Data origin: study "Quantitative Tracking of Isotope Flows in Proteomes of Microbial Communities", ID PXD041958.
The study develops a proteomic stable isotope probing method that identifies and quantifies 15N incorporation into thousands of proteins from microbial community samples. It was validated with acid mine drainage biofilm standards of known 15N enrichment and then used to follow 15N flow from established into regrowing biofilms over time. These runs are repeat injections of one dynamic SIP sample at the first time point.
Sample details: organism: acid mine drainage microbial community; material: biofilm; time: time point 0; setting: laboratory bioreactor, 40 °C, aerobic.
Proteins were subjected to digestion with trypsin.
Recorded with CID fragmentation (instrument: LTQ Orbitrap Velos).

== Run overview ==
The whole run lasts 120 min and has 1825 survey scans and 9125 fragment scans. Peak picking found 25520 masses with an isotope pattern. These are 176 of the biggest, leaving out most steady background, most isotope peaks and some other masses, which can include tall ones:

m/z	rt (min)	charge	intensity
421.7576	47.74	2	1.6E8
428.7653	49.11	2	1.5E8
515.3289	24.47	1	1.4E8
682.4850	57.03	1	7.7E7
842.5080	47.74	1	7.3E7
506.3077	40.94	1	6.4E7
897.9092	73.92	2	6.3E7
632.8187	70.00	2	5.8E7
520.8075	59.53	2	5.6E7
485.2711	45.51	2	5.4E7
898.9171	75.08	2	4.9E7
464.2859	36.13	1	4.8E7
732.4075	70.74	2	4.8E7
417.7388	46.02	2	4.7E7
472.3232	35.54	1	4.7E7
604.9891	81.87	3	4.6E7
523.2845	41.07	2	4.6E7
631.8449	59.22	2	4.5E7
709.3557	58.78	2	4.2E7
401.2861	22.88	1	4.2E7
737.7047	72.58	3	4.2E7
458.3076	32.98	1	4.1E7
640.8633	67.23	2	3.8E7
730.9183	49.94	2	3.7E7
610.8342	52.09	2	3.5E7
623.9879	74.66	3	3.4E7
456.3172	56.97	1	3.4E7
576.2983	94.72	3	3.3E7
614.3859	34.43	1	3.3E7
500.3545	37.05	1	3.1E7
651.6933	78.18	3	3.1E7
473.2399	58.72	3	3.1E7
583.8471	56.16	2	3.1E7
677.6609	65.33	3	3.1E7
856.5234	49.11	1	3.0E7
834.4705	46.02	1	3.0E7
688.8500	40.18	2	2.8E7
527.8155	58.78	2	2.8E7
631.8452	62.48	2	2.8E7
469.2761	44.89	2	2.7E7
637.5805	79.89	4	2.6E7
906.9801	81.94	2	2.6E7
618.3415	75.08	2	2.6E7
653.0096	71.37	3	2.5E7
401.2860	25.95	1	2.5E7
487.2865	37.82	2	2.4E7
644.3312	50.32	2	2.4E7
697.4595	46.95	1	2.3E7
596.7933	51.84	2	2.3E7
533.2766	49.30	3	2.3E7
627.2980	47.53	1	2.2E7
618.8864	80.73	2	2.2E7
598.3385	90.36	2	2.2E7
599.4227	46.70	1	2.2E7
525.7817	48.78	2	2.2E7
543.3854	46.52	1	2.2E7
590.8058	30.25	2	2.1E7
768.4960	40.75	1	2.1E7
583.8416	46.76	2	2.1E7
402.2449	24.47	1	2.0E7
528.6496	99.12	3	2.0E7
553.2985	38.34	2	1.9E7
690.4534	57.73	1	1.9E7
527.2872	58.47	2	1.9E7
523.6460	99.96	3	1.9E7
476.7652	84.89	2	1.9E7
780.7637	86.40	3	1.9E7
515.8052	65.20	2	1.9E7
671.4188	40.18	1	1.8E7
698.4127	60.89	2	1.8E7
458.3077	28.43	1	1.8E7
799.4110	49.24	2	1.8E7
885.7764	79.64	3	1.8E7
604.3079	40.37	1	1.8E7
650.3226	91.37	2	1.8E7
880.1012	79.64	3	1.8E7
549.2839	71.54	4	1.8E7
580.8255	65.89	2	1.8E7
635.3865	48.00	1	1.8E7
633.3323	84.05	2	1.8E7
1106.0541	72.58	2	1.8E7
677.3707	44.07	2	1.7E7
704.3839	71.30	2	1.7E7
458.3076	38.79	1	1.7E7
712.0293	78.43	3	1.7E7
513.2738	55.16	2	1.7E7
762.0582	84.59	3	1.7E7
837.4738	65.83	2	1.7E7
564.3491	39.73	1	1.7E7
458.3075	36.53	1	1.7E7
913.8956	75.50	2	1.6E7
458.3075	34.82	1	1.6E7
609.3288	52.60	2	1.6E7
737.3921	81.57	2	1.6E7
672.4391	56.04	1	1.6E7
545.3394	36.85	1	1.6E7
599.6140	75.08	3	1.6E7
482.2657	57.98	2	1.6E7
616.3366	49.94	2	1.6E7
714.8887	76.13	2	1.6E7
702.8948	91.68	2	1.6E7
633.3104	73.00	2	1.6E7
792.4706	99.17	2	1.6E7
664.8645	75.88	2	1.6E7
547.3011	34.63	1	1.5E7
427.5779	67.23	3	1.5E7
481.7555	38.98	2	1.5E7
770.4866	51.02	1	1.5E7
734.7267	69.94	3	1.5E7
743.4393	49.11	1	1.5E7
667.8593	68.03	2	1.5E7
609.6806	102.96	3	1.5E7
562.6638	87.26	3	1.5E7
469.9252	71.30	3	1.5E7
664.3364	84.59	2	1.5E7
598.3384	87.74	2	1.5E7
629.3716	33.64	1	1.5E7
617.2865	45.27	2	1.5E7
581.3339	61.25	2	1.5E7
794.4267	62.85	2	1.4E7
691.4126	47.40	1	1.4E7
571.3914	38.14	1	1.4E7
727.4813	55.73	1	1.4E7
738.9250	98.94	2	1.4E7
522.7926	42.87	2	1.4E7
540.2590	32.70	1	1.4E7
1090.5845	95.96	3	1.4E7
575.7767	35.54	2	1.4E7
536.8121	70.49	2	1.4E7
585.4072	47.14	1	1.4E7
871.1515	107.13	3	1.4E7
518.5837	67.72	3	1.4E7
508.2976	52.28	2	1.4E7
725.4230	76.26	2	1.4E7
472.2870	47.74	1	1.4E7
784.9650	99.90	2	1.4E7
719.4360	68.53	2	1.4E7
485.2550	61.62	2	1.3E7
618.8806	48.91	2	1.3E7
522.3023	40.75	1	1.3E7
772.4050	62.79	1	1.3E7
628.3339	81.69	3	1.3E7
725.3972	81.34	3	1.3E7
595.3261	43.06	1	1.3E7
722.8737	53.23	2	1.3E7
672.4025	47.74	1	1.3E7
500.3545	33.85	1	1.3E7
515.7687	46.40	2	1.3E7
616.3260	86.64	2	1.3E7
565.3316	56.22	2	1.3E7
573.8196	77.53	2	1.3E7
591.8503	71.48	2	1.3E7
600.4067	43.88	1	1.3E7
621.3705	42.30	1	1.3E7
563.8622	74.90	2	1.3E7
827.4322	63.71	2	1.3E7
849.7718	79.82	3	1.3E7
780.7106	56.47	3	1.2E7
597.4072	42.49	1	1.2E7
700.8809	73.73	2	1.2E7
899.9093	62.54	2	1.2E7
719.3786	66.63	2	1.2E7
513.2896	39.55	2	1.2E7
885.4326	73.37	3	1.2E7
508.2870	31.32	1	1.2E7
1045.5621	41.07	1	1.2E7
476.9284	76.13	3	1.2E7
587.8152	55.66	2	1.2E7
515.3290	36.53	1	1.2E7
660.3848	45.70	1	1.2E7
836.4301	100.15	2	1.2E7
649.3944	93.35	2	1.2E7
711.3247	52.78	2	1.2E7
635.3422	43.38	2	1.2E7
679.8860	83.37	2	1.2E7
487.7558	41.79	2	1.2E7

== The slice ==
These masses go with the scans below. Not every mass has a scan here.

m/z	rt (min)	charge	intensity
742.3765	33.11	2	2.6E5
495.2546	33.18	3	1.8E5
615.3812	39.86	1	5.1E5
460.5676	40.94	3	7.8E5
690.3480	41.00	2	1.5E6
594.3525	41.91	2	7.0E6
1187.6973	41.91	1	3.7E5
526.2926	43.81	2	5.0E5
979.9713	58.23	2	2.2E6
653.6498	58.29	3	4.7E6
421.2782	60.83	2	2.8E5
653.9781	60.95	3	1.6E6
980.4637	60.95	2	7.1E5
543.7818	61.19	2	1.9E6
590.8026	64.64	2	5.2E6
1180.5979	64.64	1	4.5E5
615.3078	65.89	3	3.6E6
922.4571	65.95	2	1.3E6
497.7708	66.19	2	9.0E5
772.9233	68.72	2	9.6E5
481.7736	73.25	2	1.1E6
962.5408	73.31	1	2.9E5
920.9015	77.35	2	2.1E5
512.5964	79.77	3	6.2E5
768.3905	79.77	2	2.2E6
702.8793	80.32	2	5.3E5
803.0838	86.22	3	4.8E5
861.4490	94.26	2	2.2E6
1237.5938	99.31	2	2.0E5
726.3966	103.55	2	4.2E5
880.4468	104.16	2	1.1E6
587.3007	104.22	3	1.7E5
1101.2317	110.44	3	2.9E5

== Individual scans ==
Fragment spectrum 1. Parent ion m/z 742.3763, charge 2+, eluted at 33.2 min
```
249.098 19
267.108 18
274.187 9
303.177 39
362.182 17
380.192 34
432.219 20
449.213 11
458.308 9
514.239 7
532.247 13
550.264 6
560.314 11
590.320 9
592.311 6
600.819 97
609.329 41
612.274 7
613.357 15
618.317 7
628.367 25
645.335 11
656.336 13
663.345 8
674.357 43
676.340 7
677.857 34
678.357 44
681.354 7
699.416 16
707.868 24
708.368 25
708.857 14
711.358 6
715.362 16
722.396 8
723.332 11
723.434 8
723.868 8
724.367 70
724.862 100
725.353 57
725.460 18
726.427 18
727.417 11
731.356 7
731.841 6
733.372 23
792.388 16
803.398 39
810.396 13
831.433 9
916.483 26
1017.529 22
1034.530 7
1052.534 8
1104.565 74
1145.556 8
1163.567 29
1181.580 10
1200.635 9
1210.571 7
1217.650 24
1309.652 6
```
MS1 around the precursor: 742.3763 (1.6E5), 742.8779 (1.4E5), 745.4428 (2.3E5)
Interpreted peaks: b2-H2O = 249.10, b2 = 267.11, y2 = 303.18, b3-H2O = 362.18, b3 = 380.19, y3 = 432.22, b4-H2O = 449.21, b5-H2O = 550.26, y4 = 560.31, y10-NH3(2+) = 600.82, y10(2+) = 609.33, b6-H2O = 663.35, y5 = 674.36, y11(2+) = 677.86, y11(2+) 13C = 678.36, b6 = 681.35, precursor-H2O(2+) = 733.37, b7-H2O = 792.39, y6 = 803.40, b7 = 810.40, y7 = 916.48, y8 = 1017.53, b9-H2O = 1034.53, b9 = 1052.53, y9 = 1104.57, b10-H2O = 1163.57, b10 = 1181.58, y10 = 1217.65
Candidate peptides: {"EHISTLENKEQR": "99%"}

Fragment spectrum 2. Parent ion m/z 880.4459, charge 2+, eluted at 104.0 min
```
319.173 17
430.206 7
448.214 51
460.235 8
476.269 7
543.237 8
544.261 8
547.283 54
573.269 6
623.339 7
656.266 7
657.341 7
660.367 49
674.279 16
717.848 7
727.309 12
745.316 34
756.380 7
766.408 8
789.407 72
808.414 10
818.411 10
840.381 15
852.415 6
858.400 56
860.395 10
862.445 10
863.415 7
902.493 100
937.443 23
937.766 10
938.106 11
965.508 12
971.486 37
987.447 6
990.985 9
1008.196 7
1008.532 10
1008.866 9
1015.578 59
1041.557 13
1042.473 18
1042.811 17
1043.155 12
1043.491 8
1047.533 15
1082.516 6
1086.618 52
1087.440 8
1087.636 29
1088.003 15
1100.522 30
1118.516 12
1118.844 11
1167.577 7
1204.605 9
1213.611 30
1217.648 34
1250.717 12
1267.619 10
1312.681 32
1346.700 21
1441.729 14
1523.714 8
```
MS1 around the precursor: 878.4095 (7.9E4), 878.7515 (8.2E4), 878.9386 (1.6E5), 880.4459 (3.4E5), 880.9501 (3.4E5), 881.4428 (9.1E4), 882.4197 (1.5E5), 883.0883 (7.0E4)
Interpreted peaks: y3 = 319.17, y4-H2O = 430.21, y4 = 448.21, b6 = 543.24, y5 = 547.28, b7-H2O = 656.27, y6 = 660.37, b7 = 674.28, b8-H2O = 727.31, b8 = 745.32, y7 = 789.41, b9-H2O = 840.38, b9 = 858.40, y8 = 902.49, b10 = 971.49, y9 = 1015.58, b11-H2O = 1082.52, y10 = 1086.62, b11 = 1100.52, b12 = 1213.61, y11 = 1217.65, b13 = 1312.68, y12 = 1346.70, b14 = 1441.73
Candidate peptides: {"IGDGAEMAILELVESGR": "99%"}

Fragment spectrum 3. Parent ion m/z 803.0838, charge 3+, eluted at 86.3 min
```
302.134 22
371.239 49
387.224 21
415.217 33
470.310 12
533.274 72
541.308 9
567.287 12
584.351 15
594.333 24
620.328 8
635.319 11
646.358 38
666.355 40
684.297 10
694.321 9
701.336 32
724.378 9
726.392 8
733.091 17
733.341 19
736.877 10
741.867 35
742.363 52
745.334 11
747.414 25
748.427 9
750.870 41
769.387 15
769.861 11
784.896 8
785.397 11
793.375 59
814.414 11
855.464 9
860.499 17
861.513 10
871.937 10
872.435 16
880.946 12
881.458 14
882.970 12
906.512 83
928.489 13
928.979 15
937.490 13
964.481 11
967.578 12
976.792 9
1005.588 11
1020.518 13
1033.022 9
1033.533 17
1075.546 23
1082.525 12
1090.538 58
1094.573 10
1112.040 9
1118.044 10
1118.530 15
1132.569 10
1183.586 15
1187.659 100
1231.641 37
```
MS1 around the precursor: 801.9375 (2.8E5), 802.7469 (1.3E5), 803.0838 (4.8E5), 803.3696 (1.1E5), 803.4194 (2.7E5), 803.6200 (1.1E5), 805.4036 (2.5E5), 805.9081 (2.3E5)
Interpreted peaks: y5 = 533.27, y6 = 646.36, y12(2+) = 666.36, b13(2+) = 701.34, y14-NH3(2+) = 736.88, b14-H2O(2+) = 741.87, b14-NH3(2+) = 742.36, b14(2+) = 750.87, b16-H2O(2+) = 871.94, b16-NH3(2+) = 872.44, b16(2+) = 880.95, y16(2+) = 882.97, y8 = 906.51, b17-H2O(2+) = 928.49, b17-NH3(2+) = 928.98, b17(2+) = 937.49, y9 = 1005.59, y19(2+) = 1033.02, b10 = 1075.55, y20(2+) = 1090.54
Candidate peptides: {"ILDNGEFKGTPNDVLFLPTMGK as its M+1 isotope": "90%"}

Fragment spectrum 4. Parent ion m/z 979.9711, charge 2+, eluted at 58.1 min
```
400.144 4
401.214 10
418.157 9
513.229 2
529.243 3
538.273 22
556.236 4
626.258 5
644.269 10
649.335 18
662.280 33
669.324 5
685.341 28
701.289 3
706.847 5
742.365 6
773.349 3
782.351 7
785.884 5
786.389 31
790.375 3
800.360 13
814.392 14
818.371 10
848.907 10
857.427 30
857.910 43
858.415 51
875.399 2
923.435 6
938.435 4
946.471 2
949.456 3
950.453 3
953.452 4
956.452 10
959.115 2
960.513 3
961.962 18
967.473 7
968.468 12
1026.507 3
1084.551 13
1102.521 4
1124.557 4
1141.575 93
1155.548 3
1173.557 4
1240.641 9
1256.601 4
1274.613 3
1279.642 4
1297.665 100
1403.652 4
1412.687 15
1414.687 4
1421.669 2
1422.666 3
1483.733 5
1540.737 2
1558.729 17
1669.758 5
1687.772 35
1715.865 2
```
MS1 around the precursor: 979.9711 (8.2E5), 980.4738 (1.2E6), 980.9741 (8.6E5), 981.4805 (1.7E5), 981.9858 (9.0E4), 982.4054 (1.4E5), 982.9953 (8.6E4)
Interpreted peaks: y3 = 401.21, b6-H2O = 529.24, y4 = 538.27, b7-H2O = 644.27, y12(2+) = 649.34, b7 = 662.28, y5 = 685.34, b8-H2O = 701.29, y13(2+) = 706.85, y14(2+) = 742.37, y15(2+) = 785.88, y6 = 786.39, a9 = 790.38, b9-H2O = 800.36, y16(2+) = 814.39, b9 = 818.37, y17-H2O(2+) = 848.91, y7 = 857.43, y17(2+) = 857.91, y17(2+) 13C = 858.42, b10 = 875.40, y18(2+) = 923.44, b11-H2O = 956.45, y8-H2O = 967.47, y9 = 1084.55, b12 = 1102.52, y10-NH3 = 1124.56, y10 = 1141.58, b13-H2O = 1155.55, b13 = 1173.56, y11 = 1240.64, b14-H2O = 1256.60, b14 = 1274.61, y12-H2O = 1279.64, y12 = 1297.67, b15-H2O = 1403.65, y13 = 1412.69, b15 = 1421.67, b15 13C = 1422.67, y14 = 1483.73, b16 = 1558.73, b17-H2O = 1669.76, b17 = 1687.77
Candidate peptides: {"LMSGSADGVGVQATFHEPR": "99%"}

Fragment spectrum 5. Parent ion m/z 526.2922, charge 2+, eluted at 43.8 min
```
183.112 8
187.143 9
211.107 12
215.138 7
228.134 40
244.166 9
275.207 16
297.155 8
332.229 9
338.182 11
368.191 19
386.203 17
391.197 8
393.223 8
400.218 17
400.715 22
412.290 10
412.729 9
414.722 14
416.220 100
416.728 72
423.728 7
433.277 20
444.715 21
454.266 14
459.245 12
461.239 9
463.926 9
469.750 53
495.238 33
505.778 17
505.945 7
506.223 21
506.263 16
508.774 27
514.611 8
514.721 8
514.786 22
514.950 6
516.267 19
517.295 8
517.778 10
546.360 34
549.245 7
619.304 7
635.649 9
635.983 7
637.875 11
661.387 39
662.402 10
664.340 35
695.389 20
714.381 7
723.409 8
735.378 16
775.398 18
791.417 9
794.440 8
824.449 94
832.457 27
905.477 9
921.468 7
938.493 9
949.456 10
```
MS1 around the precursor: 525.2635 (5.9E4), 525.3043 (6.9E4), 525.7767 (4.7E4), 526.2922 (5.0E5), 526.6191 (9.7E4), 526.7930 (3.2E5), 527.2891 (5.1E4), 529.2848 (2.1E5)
Interpreted peaks: b2-NH3 = 211.11, b2 = 228.13, y2 = 275.21, y3 = 332.23, b3 = 391.20, y7(2+) = 412.73, y4 = 433.28, y8-NH3(2+) = 461.24, y8(2+) = 469.75, b4 = 506.22, precursor-NH3(2+) = 517.78, y5 = 546.36, b5 = 619.30, y6 = 661.39, y7 = 824.45, b8 = 905.48, y8-NH3 = 921.47, y8 = 938.49
Candidate peptides: {"LNYDITGKK": "99%"}

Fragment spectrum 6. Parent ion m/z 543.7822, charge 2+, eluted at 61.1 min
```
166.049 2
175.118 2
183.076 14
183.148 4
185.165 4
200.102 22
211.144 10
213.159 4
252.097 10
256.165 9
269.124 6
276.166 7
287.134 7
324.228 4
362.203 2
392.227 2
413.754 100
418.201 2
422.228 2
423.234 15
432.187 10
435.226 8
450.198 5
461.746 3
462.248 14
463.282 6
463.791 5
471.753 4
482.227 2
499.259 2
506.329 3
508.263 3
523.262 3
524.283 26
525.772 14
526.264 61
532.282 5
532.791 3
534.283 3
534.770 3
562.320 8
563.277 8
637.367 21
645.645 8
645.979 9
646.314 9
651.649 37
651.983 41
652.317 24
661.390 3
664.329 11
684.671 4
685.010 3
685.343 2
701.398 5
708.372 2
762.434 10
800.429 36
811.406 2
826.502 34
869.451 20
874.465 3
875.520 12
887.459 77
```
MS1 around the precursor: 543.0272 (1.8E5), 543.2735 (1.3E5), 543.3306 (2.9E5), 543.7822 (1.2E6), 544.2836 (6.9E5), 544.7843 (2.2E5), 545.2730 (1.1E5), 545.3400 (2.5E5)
Interpreted peaks: y1 = 175.12, b2-NH3 = 183.08, b2 = 200.10, b3-H2O = 269.12, y2 = 276.17, b3 = 287.13, y3 = 423.23, b4-H2O = 432.19, y7-H2O(2+) = 435.23, b4 = 450.20, y8-H2O(2+) = 499.26, y8(2+) = 508.26, y4 = 524.28, b5 = 563.28, y5 = 637.37, b6-H2O = 646.31, b6 = 664.33, y6 = 800.43, y7-H2O = 869.45, y7 = 887.46
Candidate peptides: {"AQSYLTFTR": "99%"}

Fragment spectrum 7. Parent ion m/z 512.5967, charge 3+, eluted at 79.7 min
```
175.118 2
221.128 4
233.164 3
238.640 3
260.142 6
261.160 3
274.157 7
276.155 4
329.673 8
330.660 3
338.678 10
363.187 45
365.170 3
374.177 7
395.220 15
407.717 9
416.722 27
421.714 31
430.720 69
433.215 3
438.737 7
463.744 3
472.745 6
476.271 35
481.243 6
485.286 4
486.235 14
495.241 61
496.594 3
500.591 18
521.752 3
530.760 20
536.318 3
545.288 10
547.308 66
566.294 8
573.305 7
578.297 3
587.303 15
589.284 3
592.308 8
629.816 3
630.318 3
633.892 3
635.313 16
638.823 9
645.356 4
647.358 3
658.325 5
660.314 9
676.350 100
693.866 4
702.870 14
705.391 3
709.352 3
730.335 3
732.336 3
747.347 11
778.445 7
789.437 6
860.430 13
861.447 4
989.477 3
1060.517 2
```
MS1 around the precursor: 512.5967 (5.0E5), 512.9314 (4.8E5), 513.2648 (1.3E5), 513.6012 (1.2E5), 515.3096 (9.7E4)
Interpreted peaks: y4(2+) = 238.64, b2 = 260.14, y5(2+) = 274.16, y2 = 276.16, y6-H2O(2+) = 329.67, b5(2+) = 330.66, y6(2+) = 338.68, y3 = 363.19, b6-H2O(2+) = 365.17, b6(2+) = 374.18, y7(2+) = 395.22, b7-H2O(2+) = 421.71, b7(2+) = 430.72, y8(2+) = 438.74, y4 = 476.27, b8-H2O(2+) = 486.24, b8(2+) = 495.24, b9-H2O(2+) = 521.75, b9(2+) = 530.76, b4 = 545.29, y5 = 547.31, b10-H2O(2+) = 578.30, b10(2+) = 587.30, y10(2+) = 589.28, y11-H2O(2+) = 629.82, y11-H2O(2+) 13C = 630.32, y11(2+) = 638.82, b5 = 660.31, y6 = 676.35, y12-H2O(2+) = 693.87, y12(2+) = 702.87, b6 = 747.35, y7 = 789.44, b7 = 860.43, b8 = 989.48, b9 = 1060.52
Candidate peptides: {"MKVWDSLEALSEK": "99%"}

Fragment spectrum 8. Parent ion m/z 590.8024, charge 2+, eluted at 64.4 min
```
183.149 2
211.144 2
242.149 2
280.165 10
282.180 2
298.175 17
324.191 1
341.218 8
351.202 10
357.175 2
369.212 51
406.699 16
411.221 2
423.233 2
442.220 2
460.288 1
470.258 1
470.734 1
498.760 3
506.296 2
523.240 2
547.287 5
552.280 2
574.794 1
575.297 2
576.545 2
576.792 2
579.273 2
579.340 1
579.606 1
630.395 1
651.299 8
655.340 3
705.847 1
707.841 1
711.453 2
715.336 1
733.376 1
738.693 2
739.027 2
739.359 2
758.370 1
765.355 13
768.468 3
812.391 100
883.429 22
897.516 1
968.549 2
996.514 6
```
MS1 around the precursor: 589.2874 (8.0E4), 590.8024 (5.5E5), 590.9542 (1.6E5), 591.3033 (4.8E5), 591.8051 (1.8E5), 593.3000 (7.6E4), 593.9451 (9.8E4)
Interpreted peaks: int(PL-CO) = 183.15, int(PL) = 211.14, b3-H2O = 280.17, int(PLA) = 282.18, b3 = 298.18, a4 = 341.22, b4-H2O = 351.20, b4 = 369.21, y6(2+) = 406.70, y3 = 423.23, y7(2+) = 442.22, y8(2+) = 498.76, y9(2+) = 547.29, y4 = 552.28, y5 = 715.34, b7 = 758.37, y6 = 812.39, y7 = 883.43, y8 = 996.51
Candidate peptides: {"SPLAPYEFTR": "99%"}

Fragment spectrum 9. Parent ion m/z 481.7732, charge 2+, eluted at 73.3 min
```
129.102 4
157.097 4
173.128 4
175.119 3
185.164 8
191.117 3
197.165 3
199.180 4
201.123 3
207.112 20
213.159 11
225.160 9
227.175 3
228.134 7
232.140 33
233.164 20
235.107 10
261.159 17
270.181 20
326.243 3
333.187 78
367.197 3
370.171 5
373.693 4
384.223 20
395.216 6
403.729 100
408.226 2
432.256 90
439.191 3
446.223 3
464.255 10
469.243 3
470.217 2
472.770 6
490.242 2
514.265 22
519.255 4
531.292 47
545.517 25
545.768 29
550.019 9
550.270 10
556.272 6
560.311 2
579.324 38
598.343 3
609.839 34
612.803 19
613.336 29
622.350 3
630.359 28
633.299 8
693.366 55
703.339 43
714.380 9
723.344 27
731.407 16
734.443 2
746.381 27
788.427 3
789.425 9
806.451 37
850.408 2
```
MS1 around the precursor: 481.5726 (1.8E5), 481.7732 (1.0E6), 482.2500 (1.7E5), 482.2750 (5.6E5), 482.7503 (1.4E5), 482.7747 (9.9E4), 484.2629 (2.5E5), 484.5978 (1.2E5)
Interpreted peaks: a2 = 129.10, b2 = 157.10, int(VT-CO) = 173.13, y1 = 175.12, int(VL-CO) = 185.16, int(VT) = 201.12, int(VL) = 213.16, int(LN) = 228.13, y2 = 232.14, b3 = 270.18, y3 = 333.19, b4-NH3 = 367.20, b4 = 384.22, y7-NH3(2+) = 395.22, y7(2+) = 403.73, y4 = 432.26, precursor-H2O(2+) = 472.77, b5-NH3 = 514.27, b5 = 531.29, y5 = 579.32, b6-NH3 = 613.34, b6 = 630.36, y6 = 693.37, b7-NH3 = 714.38, b7 = 731.41, b8 = 788.43, y7-NH3 = 789.43, y7 = 806.45
Candidate peptides: {"GVLNFVTGR": "99%"}

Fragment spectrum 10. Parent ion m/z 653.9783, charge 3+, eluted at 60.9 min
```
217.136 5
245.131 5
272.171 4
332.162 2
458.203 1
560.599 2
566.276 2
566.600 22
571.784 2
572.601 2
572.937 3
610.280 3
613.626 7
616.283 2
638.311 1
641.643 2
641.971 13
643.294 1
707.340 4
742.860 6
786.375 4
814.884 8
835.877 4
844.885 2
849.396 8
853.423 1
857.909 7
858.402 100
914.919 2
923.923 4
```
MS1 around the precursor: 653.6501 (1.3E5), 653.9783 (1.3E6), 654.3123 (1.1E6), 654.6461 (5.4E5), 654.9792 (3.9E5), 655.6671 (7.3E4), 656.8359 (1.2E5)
Against scan 4, the neutral mass is about 0.99 Da heavier. Moved by the same mass, divided by the ion's charge: scan 4's y13(2+) to 707.34, y14(2+) to 742.86, y16(2+) to 814.88, y17(2+) to 858.40, y18(2+) to 923.92.
Interpreted peaks: a2 = 217.14, b2 = 245.13, y2 = 272.17, b3 = 332.16, b5-H2O = 458.20, y10(2+) = 571.78, y17(3+) = 572.60, y17(3+) 13C = 572.94, y18(3+) = 616.28, y13(2+) = 707.34, y14(2+) = 742.86, y16(2+) = 814.88, b17-H2O(2+) = 835.88, b17(2+) = 844.89, y17-H2O(2+) = 849.40, y17(2+) = 858.40, y18-H2O(2+) = 914.92, y18(2+) = 923.92
Candidate peptides: {"LMSGSADGVGVQ(deam)ATFHEPR": "85%", "another sequence or form": "15%"}

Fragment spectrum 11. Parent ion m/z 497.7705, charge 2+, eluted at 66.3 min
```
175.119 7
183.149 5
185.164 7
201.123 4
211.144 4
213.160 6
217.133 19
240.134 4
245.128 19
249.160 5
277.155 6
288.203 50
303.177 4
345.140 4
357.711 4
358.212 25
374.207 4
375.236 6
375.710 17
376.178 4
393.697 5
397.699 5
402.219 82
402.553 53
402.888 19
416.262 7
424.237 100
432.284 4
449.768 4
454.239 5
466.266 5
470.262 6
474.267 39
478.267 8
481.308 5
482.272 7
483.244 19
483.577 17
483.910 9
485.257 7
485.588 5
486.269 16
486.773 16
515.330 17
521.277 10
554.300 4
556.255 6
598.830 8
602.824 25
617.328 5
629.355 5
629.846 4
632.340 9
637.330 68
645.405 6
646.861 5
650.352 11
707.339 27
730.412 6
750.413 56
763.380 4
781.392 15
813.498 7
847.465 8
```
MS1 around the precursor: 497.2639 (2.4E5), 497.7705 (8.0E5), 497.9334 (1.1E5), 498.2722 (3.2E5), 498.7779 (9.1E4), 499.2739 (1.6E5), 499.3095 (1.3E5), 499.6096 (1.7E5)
Interpreted peaks: y1 = 175.12, int(PI-CO) = 183.15, int(PI) = 211.14, a2 = 217.13, b2 = 245.13, int(IY-CO) = 249.16, int(IY) = 277.16, y2 = 288.20, b3 = 358.21, int(PIY) = 374.21, y6(2+) = 375.71, y7(2+) = 424.24, y4 = 474.27, b4 = 521.28, y5 = 637.33, b6 = 707.34, y6 = 750.41, y7 = 847.47
Candidate peptides: {"FPIYGEIR": "99%"}

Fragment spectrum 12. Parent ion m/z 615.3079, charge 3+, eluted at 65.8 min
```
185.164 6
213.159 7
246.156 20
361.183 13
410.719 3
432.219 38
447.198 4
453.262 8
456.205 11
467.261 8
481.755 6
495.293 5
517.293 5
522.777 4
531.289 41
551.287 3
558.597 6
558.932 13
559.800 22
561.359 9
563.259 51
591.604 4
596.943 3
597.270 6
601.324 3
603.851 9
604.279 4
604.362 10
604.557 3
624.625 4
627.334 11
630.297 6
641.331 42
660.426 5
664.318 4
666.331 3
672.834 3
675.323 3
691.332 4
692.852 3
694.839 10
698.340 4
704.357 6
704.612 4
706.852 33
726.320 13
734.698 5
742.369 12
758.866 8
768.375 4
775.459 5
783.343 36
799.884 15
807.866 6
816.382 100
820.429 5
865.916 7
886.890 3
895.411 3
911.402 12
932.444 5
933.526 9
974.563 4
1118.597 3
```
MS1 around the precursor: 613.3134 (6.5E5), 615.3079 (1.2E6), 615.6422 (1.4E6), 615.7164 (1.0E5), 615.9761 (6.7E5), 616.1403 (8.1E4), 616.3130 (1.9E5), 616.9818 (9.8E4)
Interpreted peaks: a2 = 185.16, b2 = 213.16, y2 = 246.16, y3 = 361.18, b8(2+) = 410.72, y4 = 432.22, y8-H2O(2+) = 447.20, y8(2+) = 456.21, b9(2+) = 467.26, b10-NH3(2+) = 522.78, b10(2+) = 531.29, b11-NH3(2+) = 551.29, b11(2+) = 559.80, y5 = 563.26, b12(2+) = 641.33, y12(2+) = 666.33, y13(2+) = 694.84, b13-NH3(2+) = 698.34, b13(2+) = 706.85, y6 = 726.32, b14(2+) = 742.37, y14(2+) = 758.87, y7 = 783.34, b15(2+) = 799.88, y15-NH3(2+) = 807.87, y15(2+) = 816.38, b8 = 820.43, y16(2+) = 865.92, y8 = 911.40, b11 = 1118.60
Candidate peptides: {"IVDQGGHILQGYMADAR": "99%"}

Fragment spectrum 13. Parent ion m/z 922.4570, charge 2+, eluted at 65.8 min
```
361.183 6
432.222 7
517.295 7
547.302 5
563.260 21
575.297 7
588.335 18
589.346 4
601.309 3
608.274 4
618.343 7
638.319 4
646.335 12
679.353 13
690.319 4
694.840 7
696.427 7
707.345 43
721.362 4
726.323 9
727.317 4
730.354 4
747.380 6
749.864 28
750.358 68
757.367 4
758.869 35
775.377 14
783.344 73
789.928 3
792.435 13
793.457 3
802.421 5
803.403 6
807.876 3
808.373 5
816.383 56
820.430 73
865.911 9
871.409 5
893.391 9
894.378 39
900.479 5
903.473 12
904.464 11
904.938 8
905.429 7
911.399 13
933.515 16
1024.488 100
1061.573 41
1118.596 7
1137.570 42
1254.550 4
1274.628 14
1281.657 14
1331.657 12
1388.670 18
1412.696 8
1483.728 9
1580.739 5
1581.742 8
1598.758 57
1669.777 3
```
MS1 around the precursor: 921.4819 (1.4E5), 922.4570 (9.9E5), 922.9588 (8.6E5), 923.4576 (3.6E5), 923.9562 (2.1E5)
Same neutral mass as scan 12, in a different charge state and at about the same time. The peaks in common include scan 12's y5, y6, y7, y8, y13(2+), y14(2+), y15(2+) and y16(2+).
Interpreted peaks: y3 = 361.18, y4 = 432.22, y5 = 563.26, a7 = 679.35, b7-NH3 = 690.32, y13(2+) = 694.84, b7 = 707.35, y6 = 726.32, y14-H2O(2+) = 749.86, y14-NH3(2+) = 750.36, y14(2+) = 758.87, y7 = 783.34, a8 = 792.44, b8-H2O = 802.42, b8-NH3 = 803.40, y15-NH3(2+) = 807.88, y15-NH3(2+) 13C = 808.37, y15(2+) = 816.38, b8 = 820.43, y16(2+) = 865.91, y8-H2O = 893.39, y8-NH3 = 894.38, y8 = 911.40, b9 = 933.52, y9 = 1024.49, b10 = 1061.57, b11 = 1118.60, y10 = 1137.57, y11 = 1274.63, b12 = 1281.66, y12 = 1331.66, y13 = 1388.67, b13 = 1412.70, b14 = 1483.73, b15-H2O = 1580.74, b15-NH3 = 1581.74, b15 = 1598.76
Candidate peptides: {"IVDQGGHILQGYMADAR": "99%"}

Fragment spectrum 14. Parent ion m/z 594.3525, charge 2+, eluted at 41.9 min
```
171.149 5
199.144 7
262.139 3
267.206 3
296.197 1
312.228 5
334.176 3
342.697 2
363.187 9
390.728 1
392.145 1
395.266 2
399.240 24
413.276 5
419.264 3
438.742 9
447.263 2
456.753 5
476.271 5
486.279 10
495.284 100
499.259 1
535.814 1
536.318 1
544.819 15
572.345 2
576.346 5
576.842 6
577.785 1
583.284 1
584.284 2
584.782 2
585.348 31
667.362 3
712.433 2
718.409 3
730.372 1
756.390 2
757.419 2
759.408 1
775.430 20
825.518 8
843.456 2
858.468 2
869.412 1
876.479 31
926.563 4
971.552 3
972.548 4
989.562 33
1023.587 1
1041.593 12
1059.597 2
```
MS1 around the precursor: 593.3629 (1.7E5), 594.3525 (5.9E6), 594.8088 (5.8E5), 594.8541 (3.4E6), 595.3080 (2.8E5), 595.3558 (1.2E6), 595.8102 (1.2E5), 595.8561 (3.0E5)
Interpreted peaks: a2 = 171.15, b2 = 199.14, y2 = 262.14, b3 = 312.23, y3 = 363.19, b4-H2O = 395.27, b4 = 413.28, y8(2+) = 438.74, y4 = 476.27, y9-H2O(2+) = 486.28, y9(2+) = 495.28, y10-H2O(2+) = 535.81, y10-H2O(2+) 13C = 536.32, y10(2+) = 544.82, precursor-H2O(2+) = 585.35, b7 = 712.43, y6 = 718.41, y7-H2O = 757.42, y7 = 775.43, b8 = 825.52, y8-H2O = 858.47, y8 = 876.48, b9 = 926.56, y9-H2O = 971.55, y9 = 989.56, b10-H2O = 1023.59, b10 = 1041.59
Candidate peptides: {"VVLTGNKITDK": "99%"}

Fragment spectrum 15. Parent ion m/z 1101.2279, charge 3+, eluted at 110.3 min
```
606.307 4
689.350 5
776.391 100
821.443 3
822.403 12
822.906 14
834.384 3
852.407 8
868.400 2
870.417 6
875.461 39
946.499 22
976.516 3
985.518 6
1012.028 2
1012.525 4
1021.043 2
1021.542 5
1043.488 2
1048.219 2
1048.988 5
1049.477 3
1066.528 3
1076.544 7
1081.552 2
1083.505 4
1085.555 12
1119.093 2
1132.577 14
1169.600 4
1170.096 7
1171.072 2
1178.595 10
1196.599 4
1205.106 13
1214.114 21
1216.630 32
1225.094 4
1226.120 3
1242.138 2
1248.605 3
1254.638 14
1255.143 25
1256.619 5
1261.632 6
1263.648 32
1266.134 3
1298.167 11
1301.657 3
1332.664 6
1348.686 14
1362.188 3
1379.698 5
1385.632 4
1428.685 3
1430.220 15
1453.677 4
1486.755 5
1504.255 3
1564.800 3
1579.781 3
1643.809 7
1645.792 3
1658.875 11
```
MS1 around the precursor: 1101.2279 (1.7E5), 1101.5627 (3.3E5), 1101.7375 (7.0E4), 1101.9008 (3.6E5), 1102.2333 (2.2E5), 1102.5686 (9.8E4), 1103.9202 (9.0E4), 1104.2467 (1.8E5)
Interpreted peaks: b5 = 606.31, b6-H2O = 689.35, y6 = 776.39, y14(2+) = 822.40, y14(2+) 13C = 822.91, b7-H2O = 852.41, b7 = 870.42, y7 = 875.46, y8 = 946.50, b18-H2O(2+) = 976.52, b18(2+) = 985.52, b19-H2O(2+) = 1012.03, b19-NH3(2+) = 1012.53, b19(2+) = 1021.04, b19(2+) 13C = 1021.54, b20-H2O(2+) = 1076.54, y19-NH3(2+) = 1081.55, b20(2+) = 1085.56, y9 = 1132.58, b21-H2O(2+) = 1169.60, b21-H2O(2+) 13C = 1170.10, b21(2+) = 1178.60, b22-H2O(2+) = 1205.11, b22(2+) = 1214.11, y22(2+) = 1216.63, b23-H2O(2+) = 1254.64, b23-NH3(2+) = 1255.14, y10 = 1261.63, b23(2+) = 1263.65, y23(2+) = 1298.17, y11 = 1332.66, y24(2+) = 1348.69, y25(2+) = 1430.22, y26(2+) = 1486.76, y14 = 1643.81, b15 = 1658.88
Candidate peptides: {"SEILYTYPVGALHTIPN(deam)VAQ(deam)WAVPVFEER": "85%", "another sequence or form": "15%"}

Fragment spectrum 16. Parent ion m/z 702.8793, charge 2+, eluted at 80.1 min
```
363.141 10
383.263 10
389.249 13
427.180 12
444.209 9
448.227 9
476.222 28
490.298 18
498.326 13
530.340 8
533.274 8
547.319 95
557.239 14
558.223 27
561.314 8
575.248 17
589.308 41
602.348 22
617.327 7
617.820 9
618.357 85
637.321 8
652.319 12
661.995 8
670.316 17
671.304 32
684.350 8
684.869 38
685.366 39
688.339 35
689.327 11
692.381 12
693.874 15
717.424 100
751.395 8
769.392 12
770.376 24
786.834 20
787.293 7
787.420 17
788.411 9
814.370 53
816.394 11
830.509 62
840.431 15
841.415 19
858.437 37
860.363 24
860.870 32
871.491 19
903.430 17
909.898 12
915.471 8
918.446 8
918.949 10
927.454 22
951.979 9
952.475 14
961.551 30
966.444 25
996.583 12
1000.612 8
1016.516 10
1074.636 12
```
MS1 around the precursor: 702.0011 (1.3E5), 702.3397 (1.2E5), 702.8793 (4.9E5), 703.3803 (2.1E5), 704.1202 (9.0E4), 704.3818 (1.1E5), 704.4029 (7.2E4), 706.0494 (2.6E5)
Interpreted peaks: y3 = 389.25, b4-NH3 = 427.18, b4 = 444.21, y4 = 490.30, y5 = 547.32, b5-H2O = 557.24, b5-NH3 = 558.22, b5 = 575.25, y6 = 618.36, b6-H2O = 670.32, b6-NH3 = 671.30, b6 = 688.34, precursor-H2O(2+) = 693.87, y7 = 717.42, b7-H2O = 769.39, b7-NH3 = 770.38, y8 = 830.51, b8-H2O = 840.43, b8-NH3 = 841.42, b8 = 858.44, y9 = 961.55, b10 = 1016.52, y10 = 1074.64
Candidate peptides: {"QSDLMIVAGTLTR": "99%"}

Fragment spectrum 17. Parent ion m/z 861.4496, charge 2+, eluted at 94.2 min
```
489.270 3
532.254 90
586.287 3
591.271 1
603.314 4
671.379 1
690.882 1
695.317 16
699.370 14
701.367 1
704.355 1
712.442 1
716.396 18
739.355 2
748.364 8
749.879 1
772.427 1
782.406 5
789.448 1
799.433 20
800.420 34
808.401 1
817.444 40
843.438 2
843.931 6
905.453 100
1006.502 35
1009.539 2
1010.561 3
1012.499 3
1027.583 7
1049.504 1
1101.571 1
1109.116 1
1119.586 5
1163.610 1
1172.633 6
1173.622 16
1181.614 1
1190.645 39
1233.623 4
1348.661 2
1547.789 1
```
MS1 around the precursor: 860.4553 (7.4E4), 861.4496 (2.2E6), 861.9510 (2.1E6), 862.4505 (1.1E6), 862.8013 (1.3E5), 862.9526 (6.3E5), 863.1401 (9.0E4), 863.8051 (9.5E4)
Interpreted peaks: b4 = 489.27, y4 = 532.25, b5-NH3 = 586.29, b5 = 603.31, y5 = 695.32, b6-NH3 = 699.37, b6 = 716.40, y12-H2O(2+) = 739.36, y12(2+) = 748.36, a7 = 789.45, b7-H2O = 799.43, b7-NH3 = 800.42, y6 = 808.40, b7 = 817.44, y7 = 905.45, y8 = 1006.50, b9-NH3 = 1010.56, b9 = 1027.58, y9-H2O = 1101.57, y9 = 1119.59, b10-H2O = 1172.63, b10-NH3 = 1173.62, b10 = 1190.65, y10 = 1233.62, y11 = 1348.66, b13 = 1547.79
Candidate peptides: {"ILFDNLTPLYPMER": "99%"}

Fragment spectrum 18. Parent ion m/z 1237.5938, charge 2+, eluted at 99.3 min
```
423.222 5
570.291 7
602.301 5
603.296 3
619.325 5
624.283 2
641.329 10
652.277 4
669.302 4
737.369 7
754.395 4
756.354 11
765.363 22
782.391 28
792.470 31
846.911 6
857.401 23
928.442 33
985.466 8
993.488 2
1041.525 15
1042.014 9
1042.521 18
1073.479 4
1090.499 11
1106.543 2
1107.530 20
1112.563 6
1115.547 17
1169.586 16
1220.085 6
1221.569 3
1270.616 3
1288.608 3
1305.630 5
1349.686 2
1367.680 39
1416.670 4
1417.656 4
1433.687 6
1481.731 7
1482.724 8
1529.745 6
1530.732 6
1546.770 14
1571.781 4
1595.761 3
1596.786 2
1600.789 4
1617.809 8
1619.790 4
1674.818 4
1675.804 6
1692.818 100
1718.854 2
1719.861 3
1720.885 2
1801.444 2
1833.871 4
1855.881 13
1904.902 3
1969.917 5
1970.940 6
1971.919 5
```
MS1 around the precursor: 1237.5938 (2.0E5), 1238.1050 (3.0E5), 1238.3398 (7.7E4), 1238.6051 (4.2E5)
Interpreted peaks: y3 = 423.22, y4 = 570.29, b5-NH3 = 602.30, b5 = 619.33, y5 = 641.33, a6 = 754.40, y6 = 756.35, b6-NH3 = 765.36, b6 = 782.39, y16(2+) = 846.91, y7 = 857.40, y8 = 928.44, y18(2+) = 985.47, b8 = 993.49, y9 = 1041.53, y19(2+) = 1042.01, y19(2+) 13C = 1042.52, b9-NH3 = 1090.50, y20-H2O(2+) = 1106.54, b9 = 1107.53, y10 = 1112.56, y20(2+) = 1115.55, y11 = 1169.59, y12 = 1270.62, b11-NH3 = 1288.61, b11 = 1305.63, y13-H2O = 1349.69, y13 = 1367.68, b13-NH3 = 1416.67, b13 = 1433.69, y14 = 1481.73, y14 13C = 1482.72, b14-NH3 = 1529.75, b14 = 1546.77, y15 = 1595.76, b15-NH3 = 1600.79, b15 = 1617.81, y16-H2O = 1674.82, y16-NH3 = 1675.80, y16 = 1692.82, b16 = 1718.85, b16 13C = 1719.86, b17 = 1833.87, y17 = 1855.88, b18 = 1904.90, y18 = 1969.92
Candidate peptides: {"IMFLNYPNNPTGALATDAFFEK": "90%"}

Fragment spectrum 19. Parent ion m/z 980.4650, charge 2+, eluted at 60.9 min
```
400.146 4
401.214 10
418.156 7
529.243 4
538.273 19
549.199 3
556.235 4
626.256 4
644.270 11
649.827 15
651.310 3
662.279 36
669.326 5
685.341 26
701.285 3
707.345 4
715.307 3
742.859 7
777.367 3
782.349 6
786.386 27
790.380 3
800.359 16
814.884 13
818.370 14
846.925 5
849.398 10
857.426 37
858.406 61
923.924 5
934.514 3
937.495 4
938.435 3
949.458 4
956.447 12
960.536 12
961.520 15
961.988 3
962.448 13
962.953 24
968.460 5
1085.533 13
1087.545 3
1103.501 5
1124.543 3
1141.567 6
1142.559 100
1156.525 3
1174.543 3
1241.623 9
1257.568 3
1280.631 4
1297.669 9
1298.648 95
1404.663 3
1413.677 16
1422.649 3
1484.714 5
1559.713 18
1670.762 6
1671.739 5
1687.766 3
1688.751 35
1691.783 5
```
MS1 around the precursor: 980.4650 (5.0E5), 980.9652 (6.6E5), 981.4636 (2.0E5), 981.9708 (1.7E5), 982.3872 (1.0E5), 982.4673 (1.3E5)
Same neutral mass as scan 10, in a different charge state and at about the same time. Shared peaks include scan 10's y13(2+), y14(2+), y16(2+), y17(2+) and y18(2+).
Interpreted peaks: y3 = 401.21, b6-H2O = 529.24, y4 = 538.27, b7-H2O = 644.27, y12(2+) = 649.83, b7 = 662.28, y5 = 685.34, b8-H2O = 701.29, y13(2+) = 707.35, y14(2+) = 742.86, y15-H2O(2+) = 777.37, y6 = 786.39, a9 = 790.38, b9-H2O = 800.36, y16(2+) = 814.88, b9 = 818.37, y17-H2O(2+) = 849.40, y7 = 857.43, y17(2+) = 858.41, y18(2+) = 923.92, b11-H2O = 956.45, y8-H2O = 968.46, y9 = 1085.53, b12 = 1103.50, y10-H2O = 1124.54, y10 = 1142.56, b13-H2O = 1156.53, b13 = 1174.54, y11 = 1241.62, b14-H2O = 1257.57, y12-H2O = 1280.63, y12 = 1298.65, y13 = 1413.68, b15 = 1422.65, y14 = 1484.71, b16 = 1559.71, b17-H2O = 1670.76, b17-NH3 = 1671.74, b17 = 1688.75
Candidate peptides: {"LMSGSADGVGVQ(deam)ATFHEPR": "99%"}

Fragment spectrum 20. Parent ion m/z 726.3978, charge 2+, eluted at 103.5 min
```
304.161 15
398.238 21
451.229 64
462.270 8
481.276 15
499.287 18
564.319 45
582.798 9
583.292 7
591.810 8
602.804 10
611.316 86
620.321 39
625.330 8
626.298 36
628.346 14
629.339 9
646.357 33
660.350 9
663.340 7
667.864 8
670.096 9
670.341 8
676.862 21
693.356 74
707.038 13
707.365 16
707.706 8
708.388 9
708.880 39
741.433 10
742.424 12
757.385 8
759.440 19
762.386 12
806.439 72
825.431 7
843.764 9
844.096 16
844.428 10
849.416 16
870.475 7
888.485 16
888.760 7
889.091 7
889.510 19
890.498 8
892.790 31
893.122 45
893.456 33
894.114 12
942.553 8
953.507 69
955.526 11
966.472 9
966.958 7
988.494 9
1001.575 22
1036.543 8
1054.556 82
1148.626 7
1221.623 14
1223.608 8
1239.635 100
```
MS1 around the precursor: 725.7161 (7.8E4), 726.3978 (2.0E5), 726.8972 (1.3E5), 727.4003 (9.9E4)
Interpreted peaks: y2 = 304.16, b4 = 398.24, y3 = 451.23, b5-H2O = 481.28, b5 = 499.29, y9-NH3(2+) = 583.29, y9(2+) = 591.81, y10-H2O(2+) = 611.32, y10(2+) = 620.32, b6-H2O = 628.35, b6 = 646.36, y11-H2O(2+) = 667.86, y11(2+) = 676.86, y5 = 693.36, b7-H2O = 741.43, b7 = 759.44, y6 = 806.44, b8-H2O = 870.48, b8 = 888.49, y7 = 953.51, y8-H2O = 1036.54, y8 = 1054.56, b10 = 1148.63, y10-H2O = 1221.62, y10 = 1239.64
Candidate peptides: {"VIGQTFIELFER": "99%"}

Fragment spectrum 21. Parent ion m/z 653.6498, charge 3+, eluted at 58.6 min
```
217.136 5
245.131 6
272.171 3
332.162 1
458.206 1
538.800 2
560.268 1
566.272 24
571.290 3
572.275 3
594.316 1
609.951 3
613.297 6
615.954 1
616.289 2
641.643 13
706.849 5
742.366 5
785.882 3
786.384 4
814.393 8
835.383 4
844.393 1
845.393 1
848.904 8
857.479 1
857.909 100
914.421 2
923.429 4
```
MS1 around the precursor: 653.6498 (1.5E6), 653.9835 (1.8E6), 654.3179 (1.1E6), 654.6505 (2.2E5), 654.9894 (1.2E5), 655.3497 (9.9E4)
Same neutral mass as scan 4, at another charge and at about the same time. Shared peaks include scan 4's y6, y13(2+), y14(2+), y15(2+), y16(2+), y17(2+) and y18(2+).
Interpreted peaks: a2 = 217.14, b2 = 245.13, y2 = 272.17, b3 = 332.16, b5-H2O = 458.21, y10(2+) = 571.29, y17(3+) = 572.28, y18(3+) = 615.95, y18(3+) 13C = 616.29, y13(2+) = 706.85, y14(2+) = 742.37, y15(2+) = 785.88, y6 = 786.38, y16(2+) = 814.39, b17-H2O(2+) = 835.38, b17(2+) = 844.39, y17-H2O(2+) = 848.90, y17(2+) = 857.91, y18-H2O(2+) = 914.42, y18(2+) = 923.43
Candidate peptides: {"LMSGSADGVGVQATFHEPR": "99%"}

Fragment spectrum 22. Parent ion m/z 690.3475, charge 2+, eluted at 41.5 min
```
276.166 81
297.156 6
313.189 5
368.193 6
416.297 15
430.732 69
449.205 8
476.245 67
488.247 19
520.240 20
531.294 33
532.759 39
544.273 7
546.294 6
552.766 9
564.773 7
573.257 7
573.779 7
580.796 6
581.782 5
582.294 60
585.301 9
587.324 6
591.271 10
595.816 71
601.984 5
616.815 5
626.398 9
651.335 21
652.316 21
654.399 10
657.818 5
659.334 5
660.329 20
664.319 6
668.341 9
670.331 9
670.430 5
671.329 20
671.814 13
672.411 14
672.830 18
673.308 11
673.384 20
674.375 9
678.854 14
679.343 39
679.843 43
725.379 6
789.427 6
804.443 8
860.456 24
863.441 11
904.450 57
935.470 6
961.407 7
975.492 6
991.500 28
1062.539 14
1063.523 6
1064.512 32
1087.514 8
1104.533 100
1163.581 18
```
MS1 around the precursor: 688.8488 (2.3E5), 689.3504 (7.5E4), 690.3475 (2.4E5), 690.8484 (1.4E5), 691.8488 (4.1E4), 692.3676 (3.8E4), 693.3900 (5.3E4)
Interpreted peaks: b2 = 276.17, y7(2+) = 430.73, y4 = 476.25, b8(2+) = 488.25, b4 = 520.24, b9(2+) = 552.77, y5-H2O = 573.26, y5 = 591.27, y10(2+) = 616.82, b6 = 789.43, y7 = 860.46, b7 = 904.45, b8 = 975.49, b9-NH3 = 1087.51, b9 = 1104.53
Candidate peptides: {"FKEN(deam)LRDAETR": "99%"}

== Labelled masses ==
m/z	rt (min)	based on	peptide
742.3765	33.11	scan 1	EHISTLENKEQR
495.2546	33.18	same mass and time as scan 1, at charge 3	EHISTLENKEQR
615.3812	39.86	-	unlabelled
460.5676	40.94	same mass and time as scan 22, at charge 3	FKEN(deam)LRDAETR
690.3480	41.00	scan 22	FKEN(deam)LRDAETR
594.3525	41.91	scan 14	VVLTGNKITDK
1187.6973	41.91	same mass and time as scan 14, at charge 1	VVLTGNKITDK
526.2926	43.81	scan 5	LNYDITGKK
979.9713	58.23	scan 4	LMSGSADGVGVQATFHEPR
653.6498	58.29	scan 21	LMSGSADGVGVQATFHEPR
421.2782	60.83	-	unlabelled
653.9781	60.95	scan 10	LMSGSADGVGVQ(deam)ATFHEPR
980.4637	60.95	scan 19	LMSGSADGVGVQ(deam)ATFHEPR
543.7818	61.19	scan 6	AQSYLTFTR
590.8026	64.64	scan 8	SPLAPYEFTR
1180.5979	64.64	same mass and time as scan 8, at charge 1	SPLAPYEFTR
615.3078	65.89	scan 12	IVDQGGHILQGYMADAR
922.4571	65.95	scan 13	IVDQGGHILQGYMADAR
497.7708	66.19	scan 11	FPIYGEIR
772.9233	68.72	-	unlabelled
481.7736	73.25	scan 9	GVLNFVTGR
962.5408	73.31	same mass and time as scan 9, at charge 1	GVLNFVTGR
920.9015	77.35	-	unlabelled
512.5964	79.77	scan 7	MKVWDSLEALSEK
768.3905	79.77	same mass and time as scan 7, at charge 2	MKVWDSLEALSEK
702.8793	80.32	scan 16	QSDLMIVAGTLTR
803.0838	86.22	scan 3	ILDNGEFKGTPNDVLFLPTMGK as its M+1 isotope
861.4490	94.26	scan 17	ILFDNLTPLYPMER
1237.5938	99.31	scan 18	IMFLNYPNNPTGALATDAFFEK
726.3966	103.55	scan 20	VIGQTFIELFER
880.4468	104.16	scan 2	IGDGAEMAILELVESGR
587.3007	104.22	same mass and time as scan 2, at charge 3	IGDGAEMAILELVESGR
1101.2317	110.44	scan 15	SEILYTYPVGALHTIPN(deam)VAQ(deam)WAVPVFEER